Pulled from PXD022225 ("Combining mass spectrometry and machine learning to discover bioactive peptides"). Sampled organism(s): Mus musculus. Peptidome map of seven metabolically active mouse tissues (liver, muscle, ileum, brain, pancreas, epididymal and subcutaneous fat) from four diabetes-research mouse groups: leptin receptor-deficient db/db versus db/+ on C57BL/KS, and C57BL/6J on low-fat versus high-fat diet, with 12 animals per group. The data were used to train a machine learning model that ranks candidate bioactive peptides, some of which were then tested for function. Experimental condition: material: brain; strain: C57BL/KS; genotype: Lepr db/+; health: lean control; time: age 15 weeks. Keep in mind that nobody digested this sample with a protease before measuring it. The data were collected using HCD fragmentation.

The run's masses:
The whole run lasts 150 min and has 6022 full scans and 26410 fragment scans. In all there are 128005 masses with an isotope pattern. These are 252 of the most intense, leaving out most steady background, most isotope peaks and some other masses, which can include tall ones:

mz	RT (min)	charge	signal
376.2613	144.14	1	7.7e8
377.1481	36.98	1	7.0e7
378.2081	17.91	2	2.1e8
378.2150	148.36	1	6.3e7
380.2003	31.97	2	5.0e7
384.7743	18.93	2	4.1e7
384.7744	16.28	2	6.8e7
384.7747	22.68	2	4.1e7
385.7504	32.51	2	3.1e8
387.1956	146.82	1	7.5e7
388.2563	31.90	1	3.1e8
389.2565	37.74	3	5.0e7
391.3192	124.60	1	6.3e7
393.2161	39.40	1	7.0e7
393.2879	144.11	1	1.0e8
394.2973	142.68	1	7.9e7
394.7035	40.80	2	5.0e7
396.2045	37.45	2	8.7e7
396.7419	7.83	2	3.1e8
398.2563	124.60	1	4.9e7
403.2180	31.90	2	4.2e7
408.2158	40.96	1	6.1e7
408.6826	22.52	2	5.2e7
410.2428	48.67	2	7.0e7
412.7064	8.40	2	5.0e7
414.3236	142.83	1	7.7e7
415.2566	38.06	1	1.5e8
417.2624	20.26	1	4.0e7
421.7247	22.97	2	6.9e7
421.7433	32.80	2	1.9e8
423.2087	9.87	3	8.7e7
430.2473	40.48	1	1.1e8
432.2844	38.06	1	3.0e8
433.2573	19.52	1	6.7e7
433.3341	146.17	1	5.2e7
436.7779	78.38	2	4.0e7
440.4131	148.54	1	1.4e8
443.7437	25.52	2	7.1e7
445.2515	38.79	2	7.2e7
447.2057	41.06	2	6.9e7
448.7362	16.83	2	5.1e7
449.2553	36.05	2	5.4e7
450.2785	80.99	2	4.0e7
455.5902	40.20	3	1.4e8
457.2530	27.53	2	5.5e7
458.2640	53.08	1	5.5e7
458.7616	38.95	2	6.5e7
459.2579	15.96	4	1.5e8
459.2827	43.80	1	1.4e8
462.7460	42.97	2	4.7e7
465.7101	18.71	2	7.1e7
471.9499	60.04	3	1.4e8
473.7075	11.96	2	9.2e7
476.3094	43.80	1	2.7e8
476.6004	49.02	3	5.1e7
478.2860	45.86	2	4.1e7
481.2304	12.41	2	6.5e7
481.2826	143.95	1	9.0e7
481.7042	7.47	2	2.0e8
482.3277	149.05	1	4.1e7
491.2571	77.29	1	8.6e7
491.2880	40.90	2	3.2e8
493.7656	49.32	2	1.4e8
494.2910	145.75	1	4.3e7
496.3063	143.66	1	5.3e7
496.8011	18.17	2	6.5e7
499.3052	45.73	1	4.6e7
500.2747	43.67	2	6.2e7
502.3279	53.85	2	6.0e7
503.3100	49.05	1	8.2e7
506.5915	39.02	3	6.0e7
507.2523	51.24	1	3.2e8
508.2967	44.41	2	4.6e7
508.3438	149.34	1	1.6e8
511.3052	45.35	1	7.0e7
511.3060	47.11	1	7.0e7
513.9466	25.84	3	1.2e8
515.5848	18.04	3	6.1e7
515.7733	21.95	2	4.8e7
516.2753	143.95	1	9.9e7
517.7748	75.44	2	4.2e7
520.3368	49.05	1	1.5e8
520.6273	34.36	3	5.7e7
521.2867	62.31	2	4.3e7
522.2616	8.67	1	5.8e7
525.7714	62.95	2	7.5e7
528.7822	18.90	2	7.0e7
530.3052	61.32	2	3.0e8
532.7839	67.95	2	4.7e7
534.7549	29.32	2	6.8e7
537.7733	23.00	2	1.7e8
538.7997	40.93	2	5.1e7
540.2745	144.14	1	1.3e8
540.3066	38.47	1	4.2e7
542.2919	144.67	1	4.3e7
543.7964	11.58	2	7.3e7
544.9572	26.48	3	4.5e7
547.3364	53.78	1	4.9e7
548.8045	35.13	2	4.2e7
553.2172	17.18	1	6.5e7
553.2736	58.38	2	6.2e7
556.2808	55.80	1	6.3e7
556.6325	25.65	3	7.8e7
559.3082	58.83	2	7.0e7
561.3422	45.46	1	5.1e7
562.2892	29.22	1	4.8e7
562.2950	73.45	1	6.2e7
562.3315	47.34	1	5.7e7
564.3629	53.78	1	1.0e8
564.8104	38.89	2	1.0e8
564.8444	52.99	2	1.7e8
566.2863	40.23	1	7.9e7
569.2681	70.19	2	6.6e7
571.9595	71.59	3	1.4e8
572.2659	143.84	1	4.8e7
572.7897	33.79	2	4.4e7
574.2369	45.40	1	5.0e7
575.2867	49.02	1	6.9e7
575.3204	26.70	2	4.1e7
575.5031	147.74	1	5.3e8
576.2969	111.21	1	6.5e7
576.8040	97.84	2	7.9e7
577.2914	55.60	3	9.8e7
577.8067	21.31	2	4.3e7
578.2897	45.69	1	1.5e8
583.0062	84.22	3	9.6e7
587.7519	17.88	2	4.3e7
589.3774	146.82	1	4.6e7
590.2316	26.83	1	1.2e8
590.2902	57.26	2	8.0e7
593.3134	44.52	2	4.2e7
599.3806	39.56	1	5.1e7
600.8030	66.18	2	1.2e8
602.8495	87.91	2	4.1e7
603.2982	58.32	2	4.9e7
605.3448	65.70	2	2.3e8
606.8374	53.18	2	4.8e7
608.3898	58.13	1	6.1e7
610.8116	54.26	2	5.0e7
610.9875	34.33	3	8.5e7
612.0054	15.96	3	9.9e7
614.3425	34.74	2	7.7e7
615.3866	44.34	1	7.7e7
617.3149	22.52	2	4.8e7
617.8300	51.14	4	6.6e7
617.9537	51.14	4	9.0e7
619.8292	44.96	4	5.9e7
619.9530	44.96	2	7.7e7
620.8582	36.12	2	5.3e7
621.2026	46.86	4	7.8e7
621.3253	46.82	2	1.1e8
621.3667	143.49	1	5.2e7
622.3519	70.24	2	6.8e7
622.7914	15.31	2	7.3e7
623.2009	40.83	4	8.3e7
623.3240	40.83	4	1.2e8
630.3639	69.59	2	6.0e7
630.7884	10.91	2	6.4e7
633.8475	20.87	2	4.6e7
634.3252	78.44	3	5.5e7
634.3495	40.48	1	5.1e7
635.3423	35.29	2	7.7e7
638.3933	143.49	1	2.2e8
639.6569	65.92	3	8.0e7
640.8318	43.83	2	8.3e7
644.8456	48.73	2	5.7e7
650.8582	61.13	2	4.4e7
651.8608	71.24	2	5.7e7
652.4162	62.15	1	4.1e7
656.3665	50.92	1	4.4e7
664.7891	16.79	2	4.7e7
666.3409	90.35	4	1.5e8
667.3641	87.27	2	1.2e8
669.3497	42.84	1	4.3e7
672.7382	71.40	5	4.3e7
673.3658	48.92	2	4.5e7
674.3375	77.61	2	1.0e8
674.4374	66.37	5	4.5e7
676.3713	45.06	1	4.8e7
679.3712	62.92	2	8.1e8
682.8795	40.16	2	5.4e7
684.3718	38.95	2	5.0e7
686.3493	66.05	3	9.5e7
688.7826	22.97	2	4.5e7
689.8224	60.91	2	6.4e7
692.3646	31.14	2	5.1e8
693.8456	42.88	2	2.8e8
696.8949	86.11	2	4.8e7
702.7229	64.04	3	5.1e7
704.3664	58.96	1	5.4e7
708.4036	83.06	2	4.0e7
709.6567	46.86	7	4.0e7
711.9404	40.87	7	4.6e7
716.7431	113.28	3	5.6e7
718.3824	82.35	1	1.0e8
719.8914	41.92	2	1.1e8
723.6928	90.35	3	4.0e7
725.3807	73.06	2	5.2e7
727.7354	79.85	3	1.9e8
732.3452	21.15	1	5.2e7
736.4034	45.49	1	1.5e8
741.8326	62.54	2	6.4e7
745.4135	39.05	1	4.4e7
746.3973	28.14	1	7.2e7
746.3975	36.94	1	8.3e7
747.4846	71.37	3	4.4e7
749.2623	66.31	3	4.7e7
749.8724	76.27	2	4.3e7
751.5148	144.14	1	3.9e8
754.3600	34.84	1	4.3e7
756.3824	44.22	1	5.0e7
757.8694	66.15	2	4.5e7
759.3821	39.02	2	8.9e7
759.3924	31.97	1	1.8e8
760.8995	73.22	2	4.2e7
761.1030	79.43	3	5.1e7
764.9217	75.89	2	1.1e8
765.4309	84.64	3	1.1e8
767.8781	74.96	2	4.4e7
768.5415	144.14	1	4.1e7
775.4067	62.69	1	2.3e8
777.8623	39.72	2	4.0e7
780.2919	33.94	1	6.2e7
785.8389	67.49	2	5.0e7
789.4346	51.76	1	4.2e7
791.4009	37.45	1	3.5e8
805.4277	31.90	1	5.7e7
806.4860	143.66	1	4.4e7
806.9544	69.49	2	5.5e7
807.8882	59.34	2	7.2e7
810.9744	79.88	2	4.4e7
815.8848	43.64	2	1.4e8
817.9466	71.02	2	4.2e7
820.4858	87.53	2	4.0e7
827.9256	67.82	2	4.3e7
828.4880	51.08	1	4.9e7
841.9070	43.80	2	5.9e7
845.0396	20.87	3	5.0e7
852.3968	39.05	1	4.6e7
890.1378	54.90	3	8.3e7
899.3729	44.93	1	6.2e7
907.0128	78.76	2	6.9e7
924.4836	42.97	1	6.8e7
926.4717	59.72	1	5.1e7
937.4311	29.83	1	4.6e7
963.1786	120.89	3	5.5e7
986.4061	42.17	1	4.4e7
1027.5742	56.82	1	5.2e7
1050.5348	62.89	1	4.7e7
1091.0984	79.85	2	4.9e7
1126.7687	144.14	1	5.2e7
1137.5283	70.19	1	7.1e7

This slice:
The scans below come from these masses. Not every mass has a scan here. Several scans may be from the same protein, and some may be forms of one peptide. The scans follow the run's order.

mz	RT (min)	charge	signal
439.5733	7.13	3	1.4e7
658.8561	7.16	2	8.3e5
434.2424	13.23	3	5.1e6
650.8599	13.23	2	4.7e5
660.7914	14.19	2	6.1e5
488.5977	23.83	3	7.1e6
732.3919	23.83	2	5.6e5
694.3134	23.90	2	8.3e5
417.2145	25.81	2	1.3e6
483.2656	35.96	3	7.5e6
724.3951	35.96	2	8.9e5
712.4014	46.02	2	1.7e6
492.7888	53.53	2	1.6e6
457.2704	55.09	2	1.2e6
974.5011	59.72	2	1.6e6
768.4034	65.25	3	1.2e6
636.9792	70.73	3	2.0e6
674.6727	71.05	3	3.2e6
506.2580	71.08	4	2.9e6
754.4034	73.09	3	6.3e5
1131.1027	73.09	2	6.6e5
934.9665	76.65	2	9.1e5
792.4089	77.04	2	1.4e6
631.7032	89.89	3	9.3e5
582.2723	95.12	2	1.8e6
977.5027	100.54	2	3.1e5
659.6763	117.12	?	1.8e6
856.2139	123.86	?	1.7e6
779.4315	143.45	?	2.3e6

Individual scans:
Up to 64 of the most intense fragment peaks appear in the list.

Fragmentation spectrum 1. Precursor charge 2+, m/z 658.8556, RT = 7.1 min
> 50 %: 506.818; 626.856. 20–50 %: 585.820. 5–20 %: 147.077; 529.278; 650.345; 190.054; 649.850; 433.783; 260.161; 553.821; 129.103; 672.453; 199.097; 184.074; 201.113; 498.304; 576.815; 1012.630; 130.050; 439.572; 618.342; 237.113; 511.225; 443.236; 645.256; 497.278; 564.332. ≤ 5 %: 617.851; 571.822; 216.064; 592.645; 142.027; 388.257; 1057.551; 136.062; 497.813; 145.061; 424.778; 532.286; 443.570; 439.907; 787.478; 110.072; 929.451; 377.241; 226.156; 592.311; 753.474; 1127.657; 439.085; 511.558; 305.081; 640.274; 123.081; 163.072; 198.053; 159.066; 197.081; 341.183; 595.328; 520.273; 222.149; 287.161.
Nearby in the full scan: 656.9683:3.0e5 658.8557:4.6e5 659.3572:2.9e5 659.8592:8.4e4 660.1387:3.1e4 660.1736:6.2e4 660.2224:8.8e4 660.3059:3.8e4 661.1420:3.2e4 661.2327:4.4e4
Candidate: (ac)-M(ox)DPKDRKKIQ
Est. probability: 99%
Protein: Protein phosphatase 1 regulatory subunit 1B (Ppp1r1b, Q60829)
Marked peaks: 130.050 y1-NH3; 147.077 y1; 190.054 b1; 226.156 internal-PK; 260.161 y2; 305.081 b2; 341.183 internal-DPK; 388.257 y3; 497.813 y8-H2O++; 498.304 y8-NH3++; 506.818 y8++; 520.273 b8-H2O++; 529.278 b8++; 564.332 y9++; 576.815 b9-H2O++; 585.820 b9++; 626.856 p-CH4SO++; 645.256 b5; 649.850 p-H2O++; 650.345 p-NH3++; 672.453 y5; 753.474 internal-PKDRKK; 787.478 y6; 929.451 b7; 1012.630 y8; 1057.551 b8; 1127.657 y9

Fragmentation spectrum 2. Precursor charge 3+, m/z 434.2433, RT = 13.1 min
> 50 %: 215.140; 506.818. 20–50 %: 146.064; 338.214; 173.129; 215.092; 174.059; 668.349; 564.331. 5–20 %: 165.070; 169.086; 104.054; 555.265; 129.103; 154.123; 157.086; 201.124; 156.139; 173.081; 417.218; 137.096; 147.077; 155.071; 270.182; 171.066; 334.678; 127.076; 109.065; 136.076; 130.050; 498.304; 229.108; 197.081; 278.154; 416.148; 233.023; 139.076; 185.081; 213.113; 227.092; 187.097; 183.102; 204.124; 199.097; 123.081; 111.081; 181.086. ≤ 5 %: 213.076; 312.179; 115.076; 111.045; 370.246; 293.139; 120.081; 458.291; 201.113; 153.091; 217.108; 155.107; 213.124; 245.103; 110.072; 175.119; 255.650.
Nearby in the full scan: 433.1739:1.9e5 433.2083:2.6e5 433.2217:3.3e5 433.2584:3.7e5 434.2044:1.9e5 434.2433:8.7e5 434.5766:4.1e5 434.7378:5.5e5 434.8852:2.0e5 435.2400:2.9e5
Against scan 1, the neutral mass is about 15.99 Da lighter. The peaks in common include scan 1's y1, y8++ and y9++. Moved by the same mass: that scan's b1 to 174.059.
Candidate: (ac)-MDPKDRKKIQ
Est. probability: 90%
Protein: Protein phosphatase 1 regulatory subunit 1B (Ppp1r1b, Q60829)
Marked peaks: 104.054 imm(M); 130.050 y1-NH3; 146.064 a1; 147.077 y1; 174.059 b1; 338.214 y8+++; 370.246 y3-H2O; 458.291 y7++; 498.304 y8-NH3++; 506.818 y8++; 564.331 y9++

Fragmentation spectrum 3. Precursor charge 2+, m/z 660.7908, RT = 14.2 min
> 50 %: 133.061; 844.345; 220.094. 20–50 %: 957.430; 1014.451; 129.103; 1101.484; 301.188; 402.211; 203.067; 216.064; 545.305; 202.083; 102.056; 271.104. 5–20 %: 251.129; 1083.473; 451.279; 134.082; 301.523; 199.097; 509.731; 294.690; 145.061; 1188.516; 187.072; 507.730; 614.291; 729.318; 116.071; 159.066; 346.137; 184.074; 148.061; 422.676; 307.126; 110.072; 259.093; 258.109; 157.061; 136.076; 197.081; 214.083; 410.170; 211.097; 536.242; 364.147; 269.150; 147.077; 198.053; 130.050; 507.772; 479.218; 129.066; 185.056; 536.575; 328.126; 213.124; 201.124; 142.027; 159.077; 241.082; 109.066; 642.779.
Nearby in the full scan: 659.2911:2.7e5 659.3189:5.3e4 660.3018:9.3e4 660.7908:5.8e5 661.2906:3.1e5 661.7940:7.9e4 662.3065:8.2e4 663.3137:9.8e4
Candidate: RSASPDDDLGSSN
Est. probability: 99%
Protein: Small acidic protein (Smap, Q9R0P4)
Marked peaks: 133.061 y1; 145.061 internal-GS; 159.077 internal-SA; 202.083 y2-H2O; 203.067 y2-NH3; 220.094 y2; 307.126 y3; 346.137 y4-H2O; 364.147 y4; 402.211 b4; 422.676 b8++; 479.218 b9++; 507.730 b10++; 614.291 b6; 729.318 b7; 844.345 b8; 957.430 b9; 1014.451 b10; 1083.473 b11-H2O; 1101.484 b11; 1188.516 b12

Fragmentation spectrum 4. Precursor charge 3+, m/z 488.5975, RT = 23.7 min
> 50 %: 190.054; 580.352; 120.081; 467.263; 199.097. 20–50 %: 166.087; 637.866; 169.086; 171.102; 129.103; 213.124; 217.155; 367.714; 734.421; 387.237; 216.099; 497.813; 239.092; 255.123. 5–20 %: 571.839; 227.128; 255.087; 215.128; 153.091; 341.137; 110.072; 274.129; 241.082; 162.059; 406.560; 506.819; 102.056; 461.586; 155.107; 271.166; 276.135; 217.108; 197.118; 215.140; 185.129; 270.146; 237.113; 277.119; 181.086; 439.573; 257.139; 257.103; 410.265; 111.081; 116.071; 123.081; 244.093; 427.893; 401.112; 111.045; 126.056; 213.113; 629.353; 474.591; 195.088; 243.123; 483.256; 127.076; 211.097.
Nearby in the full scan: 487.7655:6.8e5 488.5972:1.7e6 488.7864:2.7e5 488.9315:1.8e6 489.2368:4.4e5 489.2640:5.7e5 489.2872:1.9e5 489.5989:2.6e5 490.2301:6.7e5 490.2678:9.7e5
Against scan 1, this peptide measures about 147.07 Da heavier. Shared peaks include scan 1's b1. Shifted by that mass, divided by the ion's charge: scan 1's y8++ to 580.352 (y9++ here), y9++ to 637.866 (y10++ here).
Candidate: (ac)-M(ox)DPKDRKKIQF
Est. probability: 90%
Protein: Protein phosphatase 1 regulatory subunit 1B (Ppp1r1b, Q60829)
Marked peaks: 120.081 imm(F); 162.059 a1; 166.087 y1; 190.054 b1; 241.082 b2-CH4SO; 257.103 b4-NH3++; 276.135 y2-H2O; 277.119 y2-NH3; 387.237 y9+++; 410.265 y6++; 467.263 p-CH4SO+++; 571.839 y9-NH3++; 580.352 y9++; 629.353 y10-NH3++; 637.866 y10++

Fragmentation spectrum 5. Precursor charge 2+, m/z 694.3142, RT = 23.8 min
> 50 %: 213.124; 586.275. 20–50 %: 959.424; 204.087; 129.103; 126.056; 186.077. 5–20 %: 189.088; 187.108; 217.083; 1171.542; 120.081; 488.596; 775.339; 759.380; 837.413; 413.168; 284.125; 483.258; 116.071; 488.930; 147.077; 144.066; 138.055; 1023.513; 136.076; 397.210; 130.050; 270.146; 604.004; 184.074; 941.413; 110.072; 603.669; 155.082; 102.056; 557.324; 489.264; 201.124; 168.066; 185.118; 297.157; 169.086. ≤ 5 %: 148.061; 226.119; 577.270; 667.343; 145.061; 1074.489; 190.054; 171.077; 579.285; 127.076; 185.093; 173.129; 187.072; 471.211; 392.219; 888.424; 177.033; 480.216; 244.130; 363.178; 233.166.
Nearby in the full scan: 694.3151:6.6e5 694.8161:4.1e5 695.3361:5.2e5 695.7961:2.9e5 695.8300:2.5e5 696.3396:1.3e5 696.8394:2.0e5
Candidate: SEPGEEPQHPSPP
Est. probability: 99%
Protein: Protein phosphatase 1 regulatory subunit 1B (Ppp1r1b, Q60829)
Marked peaks: 102.056 imm(E); 110.072 imm(H); 116.071 y1; 189.088 a2; 213.124 y2; 217.083 b2; 284.125 internal-EPG; 363.178 internal-PQH; 397.210 y4; 413.168 internal-EPGE; 577.270 y11-H2O++; 586.275 y11++; 759.380 y7; 888.424 y8; 1074.489 y10; 1171.542 y11

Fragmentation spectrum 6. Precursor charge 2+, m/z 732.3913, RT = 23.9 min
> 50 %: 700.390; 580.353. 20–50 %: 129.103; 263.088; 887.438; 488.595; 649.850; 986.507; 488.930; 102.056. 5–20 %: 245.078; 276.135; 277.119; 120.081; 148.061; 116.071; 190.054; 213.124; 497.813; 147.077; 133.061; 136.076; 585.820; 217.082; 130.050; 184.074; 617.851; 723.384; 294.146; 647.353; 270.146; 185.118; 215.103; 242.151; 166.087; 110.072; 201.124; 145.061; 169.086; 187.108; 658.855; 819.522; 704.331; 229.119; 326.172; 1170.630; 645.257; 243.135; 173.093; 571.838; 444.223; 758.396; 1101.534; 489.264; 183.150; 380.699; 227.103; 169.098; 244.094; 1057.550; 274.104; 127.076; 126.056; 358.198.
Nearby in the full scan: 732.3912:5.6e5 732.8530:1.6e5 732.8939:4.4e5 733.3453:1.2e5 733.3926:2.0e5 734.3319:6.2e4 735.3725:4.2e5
Same neutral mass as scan 4, in a different charge state and at about the same time. Recurring here: that scan's b1, y1 and y9++.
Candidate: (ac)-M(ox)DPKDRKKIQF
Est. probability: 99%
Protein: Protein phosphatase 1 regulatory subunit 1B (Ppp1r1b, Q60829)
Marked peaks: 120.081 imm(F); 166.087 y1; 190.054 b1; 276.135 y2-H2O; 277.119 y2-NH3; 294.146 y2; 571.838 y9-NH3++; 580.353 y9++; 585.820 b9++; 645.257 b5; 649.850 b10++; 700.390 p-CH4SO++; 723.384 p-H2O++; 819.522 y6; 1057.550 b8; 1170.630 b9

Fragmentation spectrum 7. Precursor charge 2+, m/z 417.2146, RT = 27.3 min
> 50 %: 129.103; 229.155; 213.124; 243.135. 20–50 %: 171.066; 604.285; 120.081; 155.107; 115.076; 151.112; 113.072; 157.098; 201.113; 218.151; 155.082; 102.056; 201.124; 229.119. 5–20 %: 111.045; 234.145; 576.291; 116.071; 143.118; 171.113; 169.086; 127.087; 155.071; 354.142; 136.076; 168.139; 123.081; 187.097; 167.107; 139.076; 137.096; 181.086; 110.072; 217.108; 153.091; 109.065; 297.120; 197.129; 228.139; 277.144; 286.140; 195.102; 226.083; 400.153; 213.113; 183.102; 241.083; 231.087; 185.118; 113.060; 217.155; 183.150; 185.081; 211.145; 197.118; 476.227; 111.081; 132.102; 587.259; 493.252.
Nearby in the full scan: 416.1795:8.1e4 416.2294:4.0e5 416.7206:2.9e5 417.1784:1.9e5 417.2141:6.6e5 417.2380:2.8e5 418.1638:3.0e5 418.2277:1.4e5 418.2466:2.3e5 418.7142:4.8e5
Candidate: (pyro)-QNAGFVKS
Est. probability: 55%
Also possible: HGSPPEPL - 5%; another sequence or form - 40%
The fragments do not clearly separate these candidates.
Protein: Neuroplastin (Nptn, P97300), if the peptide is right
Marked peaks (best match): 120.081 imm(F); 226.083 b2; 234.145 y2; 297.120 b3; 354.142 b4

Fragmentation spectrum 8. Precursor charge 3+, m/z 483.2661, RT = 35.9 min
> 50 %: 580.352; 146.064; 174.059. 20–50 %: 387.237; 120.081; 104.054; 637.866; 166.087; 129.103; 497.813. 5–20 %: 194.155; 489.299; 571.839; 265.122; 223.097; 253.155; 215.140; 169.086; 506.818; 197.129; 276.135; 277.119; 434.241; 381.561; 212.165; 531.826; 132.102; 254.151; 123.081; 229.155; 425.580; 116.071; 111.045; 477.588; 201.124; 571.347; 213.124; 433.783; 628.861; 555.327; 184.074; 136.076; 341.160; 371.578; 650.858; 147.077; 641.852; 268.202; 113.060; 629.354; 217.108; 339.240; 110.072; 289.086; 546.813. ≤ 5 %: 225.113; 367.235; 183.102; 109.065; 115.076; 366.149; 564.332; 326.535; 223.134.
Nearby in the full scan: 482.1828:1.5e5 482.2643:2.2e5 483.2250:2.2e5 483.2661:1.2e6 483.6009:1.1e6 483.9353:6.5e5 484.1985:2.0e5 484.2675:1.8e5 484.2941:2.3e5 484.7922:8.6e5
Relative to scan 6, the neutral mass is about 15.99 Da lighter. Shared peaks include scan 6's y1 and y9++. Shifted by that mass, divided by the ion's charge: that scan's b1 to 174.059, b10++ to 641.852.
Candidate: (ac)-MDPKDRKKIQF
Est. probability: 90%
Protein: Protein phosphatase 1 regulatory subunit 1B (Ppp1r1b, Q60829)
Marked peaks: 104.054 imm(M); 120.081 imm(F); 146.064 a1; 166.087 y1; 174.059 b1; 276.135 y2-H2O; 277.119 y2-NH3; 289.086 b2; 387.237 y9+++; 425.580 y10+++; 477.588 p-NH3+++; 531.826 y8++; 571.347 y9-H2O++; 571.839 y9-NH3++; 580.352 y9++; 628.861 y10-H2O++; 629.354 y10-NH3++; 637.866 y10++; 641.852 b10++

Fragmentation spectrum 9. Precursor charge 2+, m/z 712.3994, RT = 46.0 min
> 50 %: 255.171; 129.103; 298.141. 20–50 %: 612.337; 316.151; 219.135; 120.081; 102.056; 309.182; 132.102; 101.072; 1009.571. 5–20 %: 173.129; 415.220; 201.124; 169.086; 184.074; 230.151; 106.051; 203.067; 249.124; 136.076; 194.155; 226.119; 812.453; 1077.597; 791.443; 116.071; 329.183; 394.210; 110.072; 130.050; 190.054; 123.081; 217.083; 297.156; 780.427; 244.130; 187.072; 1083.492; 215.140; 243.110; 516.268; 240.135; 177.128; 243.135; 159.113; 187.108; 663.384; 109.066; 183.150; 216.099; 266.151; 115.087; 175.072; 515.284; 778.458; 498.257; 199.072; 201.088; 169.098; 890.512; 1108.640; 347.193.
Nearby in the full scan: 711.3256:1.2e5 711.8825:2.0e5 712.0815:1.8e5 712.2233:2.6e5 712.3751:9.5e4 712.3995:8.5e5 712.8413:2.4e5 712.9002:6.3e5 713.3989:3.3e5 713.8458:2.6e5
Candidate: DSLVTKPAPPAQSL
Est. probability: 99%
Protein: Epsin-2 (Epn2, Q8CHU3)
Marked peaks: 101.072 imm(Q); 132.102 y1; 175.072 a2; 201.124 y2-H2O; 203.067 b2; 219.135 y2; 266.151 internal-PAP; 297.156 internal-PAQ; 298.141 b3-H2O; 316.151 b3; 329.183 y3-H2O; 347.193 y3; 394.210 internal-PPAQ; 415.220 b4; 498.257 b5-H2O; 515.284 y5; 516.268 b5; 612.337 y6; 780.427 y8; 812.453 b8; 890.512 y9-H2O; 1009.571 y10; 1077.597 b11; 1108.640 y11

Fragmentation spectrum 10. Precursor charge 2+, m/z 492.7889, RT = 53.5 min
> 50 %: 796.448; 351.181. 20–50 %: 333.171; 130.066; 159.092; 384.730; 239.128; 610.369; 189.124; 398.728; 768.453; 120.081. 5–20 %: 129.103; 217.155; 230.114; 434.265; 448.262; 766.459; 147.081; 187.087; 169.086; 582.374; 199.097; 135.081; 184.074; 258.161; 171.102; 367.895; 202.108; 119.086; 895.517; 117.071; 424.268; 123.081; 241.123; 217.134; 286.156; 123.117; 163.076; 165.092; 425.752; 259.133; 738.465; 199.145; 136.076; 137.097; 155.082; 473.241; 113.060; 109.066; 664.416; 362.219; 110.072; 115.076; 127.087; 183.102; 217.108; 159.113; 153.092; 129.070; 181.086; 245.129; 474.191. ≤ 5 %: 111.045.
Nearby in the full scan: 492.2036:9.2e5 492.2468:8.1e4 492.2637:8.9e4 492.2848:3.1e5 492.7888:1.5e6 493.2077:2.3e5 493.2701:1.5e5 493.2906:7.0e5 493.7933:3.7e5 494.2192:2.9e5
Candidate: GPLRSVWVA
Est. probability: 95%
Protein: Serine/arginine-rich splicing factor 3 (Srsf3, P84104)
Marked peaks: 127.087 a2; 155.082 b2; 159.092 imm(W); 189.124 y2; 398.728 b7++; 424.268 b4; 448.262 b8++; 582.374 a6; 610.369 b6; 768.453 a7; 796.448 b7; 895.517 b8

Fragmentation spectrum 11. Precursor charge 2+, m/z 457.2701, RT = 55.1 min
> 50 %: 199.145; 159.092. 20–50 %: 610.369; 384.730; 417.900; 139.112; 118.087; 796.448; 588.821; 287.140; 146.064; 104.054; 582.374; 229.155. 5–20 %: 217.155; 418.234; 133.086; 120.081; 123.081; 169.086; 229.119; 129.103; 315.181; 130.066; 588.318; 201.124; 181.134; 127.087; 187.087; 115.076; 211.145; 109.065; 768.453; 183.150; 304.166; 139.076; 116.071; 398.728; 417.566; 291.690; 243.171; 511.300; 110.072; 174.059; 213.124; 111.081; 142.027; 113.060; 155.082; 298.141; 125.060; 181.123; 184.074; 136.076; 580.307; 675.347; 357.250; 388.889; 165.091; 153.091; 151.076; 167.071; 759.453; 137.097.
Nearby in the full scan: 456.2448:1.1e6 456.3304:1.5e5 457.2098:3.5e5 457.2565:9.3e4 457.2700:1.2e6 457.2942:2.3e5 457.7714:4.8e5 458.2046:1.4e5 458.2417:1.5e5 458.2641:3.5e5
Relative to scan 10, the neutral mass is about 71.04 Da lighter. Shared peaks include scan 10's b2, b6, b7 and b7++. Moved by the same mass: that scan's y2 to 118.087 (y1 here).
Candidate: GPLRSVWV
Est. probability: 60%
Also possible: another sequence or form - 40%
Protein: Serine/arginine-rich splicing factor 3 (Srsf3, P84104), if the peptide is right
Marked peaks: 118.087 y1; 127.087 a2; 155.082 b2; 159.092 imm(W); 304.166 y2; 398.728 b7++; 511.300 b5; 582.374 a6; 610.369 b6; 759.453 y6; 768.453 a7; 796.448 b7

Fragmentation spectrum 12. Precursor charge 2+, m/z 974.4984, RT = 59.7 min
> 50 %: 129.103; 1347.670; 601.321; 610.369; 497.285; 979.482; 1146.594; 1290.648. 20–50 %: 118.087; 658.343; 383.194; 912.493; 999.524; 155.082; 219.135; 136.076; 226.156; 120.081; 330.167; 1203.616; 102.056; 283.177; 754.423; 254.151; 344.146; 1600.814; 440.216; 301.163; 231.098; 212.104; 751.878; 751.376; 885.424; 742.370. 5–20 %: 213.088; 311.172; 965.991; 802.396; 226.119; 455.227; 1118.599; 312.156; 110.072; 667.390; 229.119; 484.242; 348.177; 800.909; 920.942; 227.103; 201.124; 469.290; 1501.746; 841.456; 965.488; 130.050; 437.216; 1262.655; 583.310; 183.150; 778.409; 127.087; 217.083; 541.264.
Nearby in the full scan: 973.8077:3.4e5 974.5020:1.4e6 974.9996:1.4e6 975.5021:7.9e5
Candidate: RGSPVLGSSASFGSGPGVETV
Est. probability: 99%
Protein: Epsin-2 (Epn2, Q8CHU3)
Marked peaks: 102.056 imm(E); 118.087 y1; 120.081 imm(F); 127.087 internal-GP-CO; 155.082 internal-GP; 201.124 y2-H2O; 212.104 internal-GPG; 213.088 internal-ET-H2O; 219.135 y2; 229.119 internal-VE; 231.098 internal-ET; 254.151 internal-PGV; 301.163 b3; 311.172 internal-GPGV; 330.167 y3-H2O; 348.177 y3; 383.194 internal-PGVE; 469.290 a5; 484.242 internal-PGVET; 497.285 b5; 583.310 y6-H2O; 601.321 y6; 610.369 b6; 658.343 y7; 667.390 b7; 742.370 b17-H2O++; 751.376 b17++; 751.878 b17++ M+1; 754.423 b8; 800.909 b18++; 802.396 y9; 841.456 b9; 912.493 b10; 965.488 p-H2O++; 965.991 p-H2O++ M+1; 999.524 b11; 1118.599 a12; 1146.594 b12; 1203.616 b13; 1262.655 a14; 1290.648 b14; 1347.670 b15; 1501.746 b17; 1600.814 b18

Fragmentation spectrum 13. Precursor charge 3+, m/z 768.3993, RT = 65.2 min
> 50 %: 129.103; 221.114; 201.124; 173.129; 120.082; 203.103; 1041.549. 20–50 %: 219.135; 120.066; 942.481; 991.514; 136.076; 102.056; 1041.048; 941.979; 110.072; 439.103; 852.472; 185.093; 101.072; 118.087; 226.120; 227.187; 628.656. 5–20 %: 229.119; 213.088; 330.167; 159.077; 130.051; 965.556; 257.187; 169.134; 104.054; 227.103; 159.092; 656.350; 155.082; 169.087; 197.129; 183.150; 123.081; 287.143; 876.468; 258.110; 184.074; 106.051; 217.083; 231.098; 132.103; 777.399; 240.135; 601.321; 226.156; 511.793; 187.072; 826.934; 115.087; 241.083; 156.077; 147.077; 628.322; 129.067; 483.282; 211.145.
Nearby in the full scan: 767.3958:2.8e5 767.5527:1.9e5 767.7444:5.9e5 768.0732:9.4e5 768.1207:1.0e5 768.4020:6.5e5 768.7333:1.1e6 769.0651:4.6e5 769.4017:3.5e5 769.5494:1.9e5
Against scan 12, this peptide measures about 355.19 Da heavier. The peaks in common include scan 12's y1, y2 and y6. Shifted by that mass: that scan's b3 to 656.350 (b6 here), b5 to 852.472 (b8 here), b6 to 965.556 (b9 here).
Candidate: NQLRGSPVLGSSASFGSGPGVETV
Est. probability: 90%
Protein: Epsin-2 (Epn2, Q8CHU3)
Marked peaks: 101.072 imm(Q); 102.056 imm(E); 118.087 y1; 120.082 imm(F); 201.124 y2-H2O; 219.135 y2; 330.167 y3-H2O; 483.282 b9++; 511.793 b10++; 601.321 y6; 656.350 b6; 852.472 b8; 965.556 b9

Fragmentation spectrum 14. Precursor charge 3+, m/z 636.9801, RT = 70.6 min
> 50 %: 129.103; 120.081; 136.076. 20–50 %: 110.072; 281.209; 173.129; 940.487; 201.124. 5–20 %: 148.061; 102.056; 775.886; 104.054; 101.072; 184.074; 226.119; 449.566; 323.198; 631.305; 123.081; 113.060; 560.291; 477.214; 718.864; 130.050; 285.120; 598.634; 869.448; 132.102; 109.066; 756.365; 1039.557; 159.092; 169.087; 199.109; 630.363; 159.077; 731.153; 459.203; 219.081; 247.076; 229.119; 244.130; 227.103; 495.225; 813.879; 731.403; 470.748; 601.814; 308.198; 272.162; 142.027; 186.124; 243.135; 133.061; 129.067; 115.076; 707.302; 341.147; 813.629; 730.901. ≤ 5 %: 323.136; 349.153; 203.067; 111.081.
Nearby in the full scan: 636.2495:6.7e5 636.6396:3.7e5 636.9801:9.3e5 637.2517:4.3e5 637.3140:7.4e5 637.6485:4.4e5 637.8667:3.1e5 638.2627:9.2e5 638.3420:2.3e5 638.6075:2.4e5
Candidate: DDKNSFYVALERVSHE
Est. probability: 98%
Protein: Guanine nucleotide exchange factor MSS4 (Rabif, Q91X96)
Marked peaks: 102.056 imm(E); 110.072 imm(H); 120.081 imm(F); 130.050 y1-H2O; 136.076 imm(Y); 148.061 y1; 203.067 a2; 285.120 y2; 341.147 b3-H2O; 349.153 internal-NSF; 470.748 y8++; 560.291 y14+++; 598.634 y15+++; 601.814 y10++; 631.305 p-NH3+++; 707.302 b6; 718.864 y12++; 756.365 y6; 775.886 y13++; 869.448 y7; 940.487 y8; 1039.557 y9

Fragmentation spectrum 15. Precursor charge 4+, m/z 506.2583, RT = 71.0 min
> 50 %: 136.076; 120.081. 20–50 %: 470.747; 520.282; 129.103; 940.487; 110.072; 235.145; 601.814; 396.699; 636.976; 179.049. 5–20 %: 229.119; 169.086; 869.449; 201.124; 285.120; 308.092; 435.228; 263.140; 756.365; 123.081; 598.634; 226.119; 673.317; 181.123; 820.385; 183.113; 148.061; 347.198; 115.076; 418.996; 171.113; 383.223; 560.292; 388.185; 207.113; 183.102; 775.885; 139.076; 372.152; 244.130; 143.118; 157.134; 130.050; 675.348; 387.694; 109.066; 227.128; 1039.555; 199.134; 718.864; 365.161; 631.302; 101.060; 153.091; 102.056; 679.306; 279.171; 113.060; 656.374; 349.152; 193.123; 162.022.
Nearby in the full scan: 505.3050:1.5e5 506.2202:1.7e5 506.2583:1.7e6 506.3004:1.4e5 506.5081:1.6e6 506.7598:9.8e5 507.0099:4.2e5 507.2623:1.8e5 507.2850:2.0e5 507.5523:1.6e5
Against scan 14, this peptide measures about 113.09 Da heavier. Recurring here: scan 14's y8, y8++, y9, y10++, y12++, y13++, y14+++ and y15+++. Shifted by that mass: scan 14's b6 to 820.385 (b7 here).
Candidate: LDDKNSFYVALERVSHE
Est. probability: 99%
Protein: Guanine nucleotide exchange factor MSS4 (Rabif, Q91X96)
Marked peaks: 102.056 imm(E); 110.072 imm(H); 120.081 imm(F); 130.050 y1-H2O; 136.076 imm(Y); 143.118 internal-VA-CO; 148.061 y1; 171.113 internal-VA; 201.124 a2; 229.119 b2; 235.145 internal-YV-CO; 244.130 internal-DK; 263.140 internal-YV; 285.120 y2; 349.152 internal-NSF; 372.152 y3; 435.228 y7++; 470.747 y8++; 520.282 y9++; 560.292 y14+++; 598.634 y15+++; 601.814 y10++; 636.976 y16+++; 673.317 b6; 675.348 y11++; 718.864 y12++; 756.365 y6; 775.885 y13++; 820.385 b7; 869.449 y7; 940.487 y8; 1039.555 y9

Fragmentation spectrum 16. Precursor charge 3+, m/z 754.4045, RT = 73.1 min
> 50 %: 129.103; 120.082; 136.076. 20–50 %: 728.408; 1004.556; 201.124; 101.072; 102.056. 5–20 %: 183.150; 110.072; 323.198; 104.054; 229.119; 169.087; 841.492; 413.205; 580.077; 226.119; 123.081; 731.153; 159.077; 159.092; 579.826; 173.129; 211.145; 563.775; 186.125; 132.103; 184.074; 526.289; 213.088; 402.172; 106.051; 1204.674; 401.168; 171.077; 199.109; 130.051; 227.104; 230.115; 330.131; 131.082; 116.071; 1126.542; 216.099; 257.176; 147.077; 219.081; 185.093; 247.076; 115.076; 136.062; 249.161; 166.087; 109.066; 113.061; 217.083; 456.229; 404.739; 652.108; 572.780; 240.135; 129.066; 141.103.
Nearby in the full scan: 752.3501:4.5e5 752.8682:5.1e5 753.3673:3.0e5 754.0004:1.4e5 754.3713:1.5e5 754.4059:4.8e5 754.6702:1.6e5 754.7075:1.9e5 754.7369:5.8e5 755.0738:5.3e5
Candidate: PLSDISSQTQSIYIPRGVNVS
Est. probability: 90%
Protein: V-type proton ATPase catalytic subunit A (Atp6v1a, P50516)
Marked peaks: 101.072 imm(Q); 106.051 y1; 136.076 imm(Y); 183.150 a2; 211.145 b2; 413.205 b4; 526.289 b5; 728.408 y7; 841.492 y8; 1004.556 y9; 1126.542 b11-H2O; 1204.674 y11

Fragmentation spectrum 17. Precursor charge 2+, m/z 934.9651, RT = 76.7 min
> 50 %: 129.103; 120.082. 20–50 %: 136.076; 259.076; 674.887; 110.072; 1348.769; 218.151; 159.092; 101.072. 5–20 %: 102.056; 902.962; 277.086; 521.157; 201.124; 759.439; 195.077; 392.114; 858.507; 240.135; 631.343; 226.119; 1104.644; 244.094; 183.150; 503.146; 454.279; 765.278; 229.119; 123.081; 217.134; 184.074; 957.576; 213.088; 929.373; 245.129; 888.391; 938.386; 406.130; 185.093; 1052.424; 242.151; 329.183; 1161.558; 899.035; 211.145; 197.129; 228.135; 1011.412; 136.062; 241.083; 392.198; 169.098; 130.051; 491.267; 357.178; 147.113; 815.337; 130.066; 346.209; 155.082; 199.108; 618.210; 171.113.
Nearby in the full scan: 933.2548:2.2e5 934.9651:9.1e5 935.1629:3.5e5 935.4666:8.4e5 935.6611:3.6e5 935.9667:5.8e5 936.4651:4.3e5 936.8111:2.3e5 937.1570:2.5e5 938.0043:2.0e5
Candidate: (ac)-SM(ox)EDPFFVVKGEVQKA
Est. probability: 99%
Protein: Syntaxin-6 (Stx6, Q9JKK1)
Marked peaks: 101.072 imm(Q); 102.056 a1; 120.082 imm(F); 130.051 b1; 201.124 y2-NH3; 213.088 b2-CH4SO; 217.134 internal-PF-CO; 218.151 y2; 228.135 internal-VQ; 229.119 internal-EV; 245.129 internal-PF; 259.076 b2-H2O; 277.086 b2; 329.183 y3-NH3; 346.209 y3; 357.178 internal-EVQ; 392.114 internal-M(ox)ED; 392.198 internal-PFF; 406.130 b3; 491.267 internal-PFFV; 503.146 b4-H2O; 521.157 b4; 618.210 b5; 631.343 y6; 674.887 y12++; 759.439 y7; 765.278 b6; 858.507 y8; 902.962 p-CH4SO++; 957.576 y9; 1011.412 b8; 1104.644 y10; 1348.769 y12

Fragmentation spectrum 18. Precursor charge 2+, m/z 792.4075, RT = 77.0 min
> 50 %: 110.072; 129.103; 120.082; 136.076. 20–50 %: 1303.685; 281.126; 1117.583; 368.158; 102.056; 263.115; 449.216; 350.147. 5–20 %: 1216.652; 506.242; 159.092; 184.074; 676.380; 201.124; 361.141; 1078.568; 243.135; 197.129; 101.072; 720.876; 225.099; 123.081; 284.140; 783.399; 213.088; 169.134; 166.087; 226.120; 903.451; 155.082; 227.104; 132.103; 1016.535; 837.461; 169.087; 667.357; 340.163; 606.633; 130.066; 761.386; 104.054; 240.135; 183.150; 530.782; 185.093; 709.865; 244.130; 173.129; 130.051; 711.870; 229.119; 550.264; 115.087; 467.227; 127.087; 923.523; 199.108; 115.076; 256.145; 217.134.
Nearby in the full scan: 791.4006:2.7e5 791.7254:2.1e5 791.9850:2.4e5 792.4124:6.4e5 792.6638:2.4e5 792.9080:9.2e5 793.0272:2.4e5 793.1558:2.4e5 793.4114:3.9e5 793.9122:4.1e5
Candidate: (ac)-THSVTLRGPSPWGF
Est. probability: 99%
Protein: PDZ and LIM domain protein 4 (Pdlim4, P70271)
Marked peaks: 110.072 imm(H); 120.082 imm(F); 127.087 internal-GP-CO; 155.082 internal-GP; 159.092 imm(W); 166.087 y1; 173.129 internal-VT-CO; 185.093 internal-PS; 201.124 internal-VT; 225.099 internal-HS; 256.145 internal-PW-CO; 263.115 b2-H2O; 281.126 b2; 284.140 internal-PW; 340.163 a3; 350.147 b3-H2O; 368.158 b3; 449.216 b4-H2O; 467.227 b4; 506.242 y4; 530.782 b10-H2O++; 550.264 b5-H2O; 709.865 b13++; 711.870 y13-H2O++; 720.876 y13++; 783.399 p-H2O++; 837.461 b7; 903.451 y8; 1016.535 y9; 1078.568 b10; 1117.583 y10; 1216.652 y11; 1303.685 y12

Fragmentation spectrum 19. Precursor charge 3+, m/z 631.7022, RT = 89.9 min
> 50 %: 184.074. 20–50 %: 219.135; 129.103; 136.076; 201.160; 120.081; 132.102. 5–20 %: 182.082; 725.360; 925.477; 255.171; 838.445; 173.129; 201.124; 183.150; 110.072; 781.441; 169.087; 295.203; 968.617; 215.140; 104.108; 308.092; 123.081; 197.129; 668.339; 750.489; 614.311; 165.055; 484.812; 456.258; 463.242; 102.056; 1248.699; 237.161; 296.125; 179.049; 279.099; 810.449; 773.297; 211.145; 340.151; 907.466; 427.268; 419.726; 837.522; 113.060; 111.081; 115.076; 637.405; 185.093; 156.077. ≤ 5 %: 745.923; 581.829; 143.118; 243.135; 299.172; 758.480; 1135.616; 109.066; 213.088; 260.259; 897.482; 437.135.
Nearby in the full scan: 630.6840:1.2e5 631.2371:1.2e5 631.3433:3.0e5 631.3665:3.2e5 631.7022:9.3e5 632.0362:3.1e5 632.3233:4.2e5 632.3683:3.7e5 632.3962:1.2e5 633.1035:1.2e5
Candidate: GRELPDGLSPLLKNAISL
Est. probability: 99%
Protein: Cdc42 effector protein 2 (Cdc42ep2, Q8JZX9)
Marked peaks: 102.056 imm(E); 132.102 y1; 201.124 y2-H2O; 219.135 y2; 299.172 internal-NAI; 419.726 b8++; 427.268 internal-LKNA; 456.258 b4; 463.242 b9++; 484.812 y9++; 637.405 internal-PLLKNA; 668.339 b6; 725.360 b7; 745.923 b14++; 758.480 y7; 781.441 b15++; 810.449 a8; 838.445 b8; 897.482 a9; 907.466 b9-H2O; 925.477 b9; 968.617 y9; 1135.616 b11; 1248.699 b12

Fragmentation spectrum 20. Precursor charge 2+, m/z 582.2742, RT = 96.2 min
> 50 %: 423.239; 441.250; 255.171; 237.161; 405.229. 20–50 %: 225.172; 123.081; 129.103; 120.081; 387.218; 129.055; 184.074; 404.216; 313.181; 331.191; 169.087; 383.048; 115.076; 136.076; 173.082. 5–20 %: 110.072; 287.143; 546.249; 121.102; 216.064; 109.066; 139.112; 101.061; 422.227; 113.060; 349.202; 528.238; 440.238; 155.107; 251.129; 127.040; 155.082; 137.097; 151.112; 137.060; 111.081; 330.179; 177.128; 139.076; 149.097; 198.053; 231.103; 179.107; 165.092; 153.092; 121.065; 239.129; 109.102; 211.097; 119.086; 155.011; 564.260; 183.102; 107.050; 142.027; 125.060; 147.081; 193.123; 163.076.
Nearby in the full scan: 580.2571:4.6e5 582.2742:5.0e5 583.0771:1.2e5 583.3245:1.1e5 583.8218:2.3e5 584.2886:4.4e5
Candidate: no confident match

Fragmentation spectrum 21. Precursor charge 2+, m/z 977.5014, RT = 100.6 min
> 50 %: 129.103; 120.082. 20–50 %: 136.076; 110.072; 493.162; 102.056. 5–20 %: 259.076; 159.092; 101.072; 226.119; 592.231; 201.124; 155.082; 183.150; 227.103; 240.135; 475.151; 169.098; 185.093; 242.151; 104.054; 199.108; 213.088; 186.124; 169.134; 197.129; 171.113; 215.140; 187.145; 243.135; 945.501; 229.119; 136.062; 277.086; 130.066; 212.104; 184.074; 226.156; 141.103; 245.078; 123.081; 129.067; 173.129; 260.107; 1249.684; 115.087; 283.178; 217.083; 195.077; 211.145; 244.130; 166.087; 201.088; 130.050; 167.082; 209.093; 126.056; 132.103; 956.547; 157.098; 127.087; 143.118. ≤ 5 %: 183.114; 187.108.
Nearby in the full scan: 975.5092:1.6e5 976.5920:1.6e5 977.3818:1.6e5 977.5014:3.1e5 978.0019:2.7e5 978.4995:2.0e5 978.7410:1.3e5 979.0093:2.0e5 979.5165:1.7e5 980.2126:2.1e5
Candidate: (ac)-SM(ox)TDVLSAEDIKKAIGAF
Est. probability: 90%
Protein: Parvalbumin alpha (Pvalb, P32848)
Marked peaks: 102.056 a1; 104.054 imm(M); 120.082 imm(F); 130.050 b1; 166.087 y1; 213.088 b2-CH4SO; 242.151 internal-AIG; 259.076 b2-H2O; 277.086 b2; 475.151 b4-H2O; 493.162 b4; 592.231 b5; 945.501 p-CH4SO++; 1249.684 y12

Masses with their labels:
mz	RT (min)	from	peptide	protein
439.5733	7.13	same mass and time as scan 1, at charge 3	(ac)-M(ox)DPKDRKKIQ	Ppp1r1b
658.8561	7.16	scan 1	(ac)-M(ox)DPKDRKKIQ	Ppp1r1b
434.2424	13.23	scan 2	(ac)-MDPKDRKKIQ	Ppp1r1b
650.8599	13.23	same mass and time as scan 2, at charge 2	(ac)-MDPKDRKKIQ	Ppp1r1b
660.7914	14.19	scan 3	RSASPDDDLGSSN	Smap
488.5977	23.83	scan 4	(ac)-M(ox)DPKDRKKIQF	Ppp1r1b
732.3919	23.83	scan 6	(ac)-M(ox)DPKDRKKIQF	Ppp1r1b
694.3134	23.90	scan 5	SEPGEEPQHPSPP	Ppp1r1b
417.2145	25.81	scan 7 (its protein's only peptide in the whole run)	(pyro)-QNAGFVKS (uncertain)	Nptn, if the peptide is right (rests on one peptide)
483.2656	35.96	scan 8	(ac)-MDPKDRKKIQF	Ppp1r1b
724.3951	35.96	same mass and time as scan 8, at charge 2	(ac)-MDPKDRKKIQF	Ppp1r1b
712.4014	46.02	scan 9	DSLVTKPAPPAQSL	Epn2
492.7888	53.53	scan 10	GPLRSVWVA	Srsf3
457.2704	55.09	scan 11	GPLRSVWV (uncertain)	Srsf3, if the peptide is right
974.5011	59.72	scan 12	RGSPVLGSSASFGSGPGVETV	Epn2
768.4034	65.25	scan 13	NQLRGSPVLGSSASFGSGPGVETV	Epn2
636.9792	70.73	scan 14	DDKNSFYVALERVSHE	Rabif
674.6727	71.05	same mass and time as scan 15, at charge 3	LDDKNSFYVALERVSHE	Rabif
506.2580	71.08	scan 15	LDDKNSFYVALERVSHE	Rabif
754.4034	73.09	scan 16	PLSDISSQTQSIYIPRGVNVS	Atp6v1a
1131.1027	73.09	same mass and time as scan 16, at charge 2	PLSDISSQTQSIYIPRGVNVS	Atp6v1a
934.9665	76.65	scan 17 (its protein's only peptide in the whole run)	(ac)-SM(ox)EDPFFVVKGEVQKA	Stx6 (rests on one peptide)
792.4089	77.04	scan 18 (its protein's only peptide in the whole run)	(ac)-THSVTLRGPSPWGF	Pdlim4 (rests on one peptide)
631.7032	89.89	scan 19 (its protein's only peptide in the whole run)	GRELPDGLSPLLKNAISL	Cdc42ep2 (rests on one peptide)
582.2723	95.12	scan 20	not assigned	-
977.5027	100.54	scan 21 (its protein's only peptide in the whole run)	(ac)-SM(ox)TDVLSAEDIKKAIGAF	Pvalb (rests on one peptide)
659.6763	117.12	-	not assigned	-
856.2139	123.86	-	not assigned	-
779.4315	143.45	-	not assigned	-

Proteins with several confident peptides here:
- Scans 1, 2, 4, 5, 6 and 8: 3 peptides of Protein phosphatase 1 regulatory subunit 1B (Ppp1r1b, Q60829). These scans cover residues 1-11 and 182-194 of its 194 residues.
- Scans 9, 12 and 13: 3 peptides of Epsin-2 (Epn2, Q8CHU3). These scans cover residues 480-493 and 521-544 of its 595 residues.
- Scans 14 and 15: 2 peptides of Guanine nucleotide exchange factor MSS4 (Rabif, Q91X96). These scans cover residues 107-123 of its 123 residues.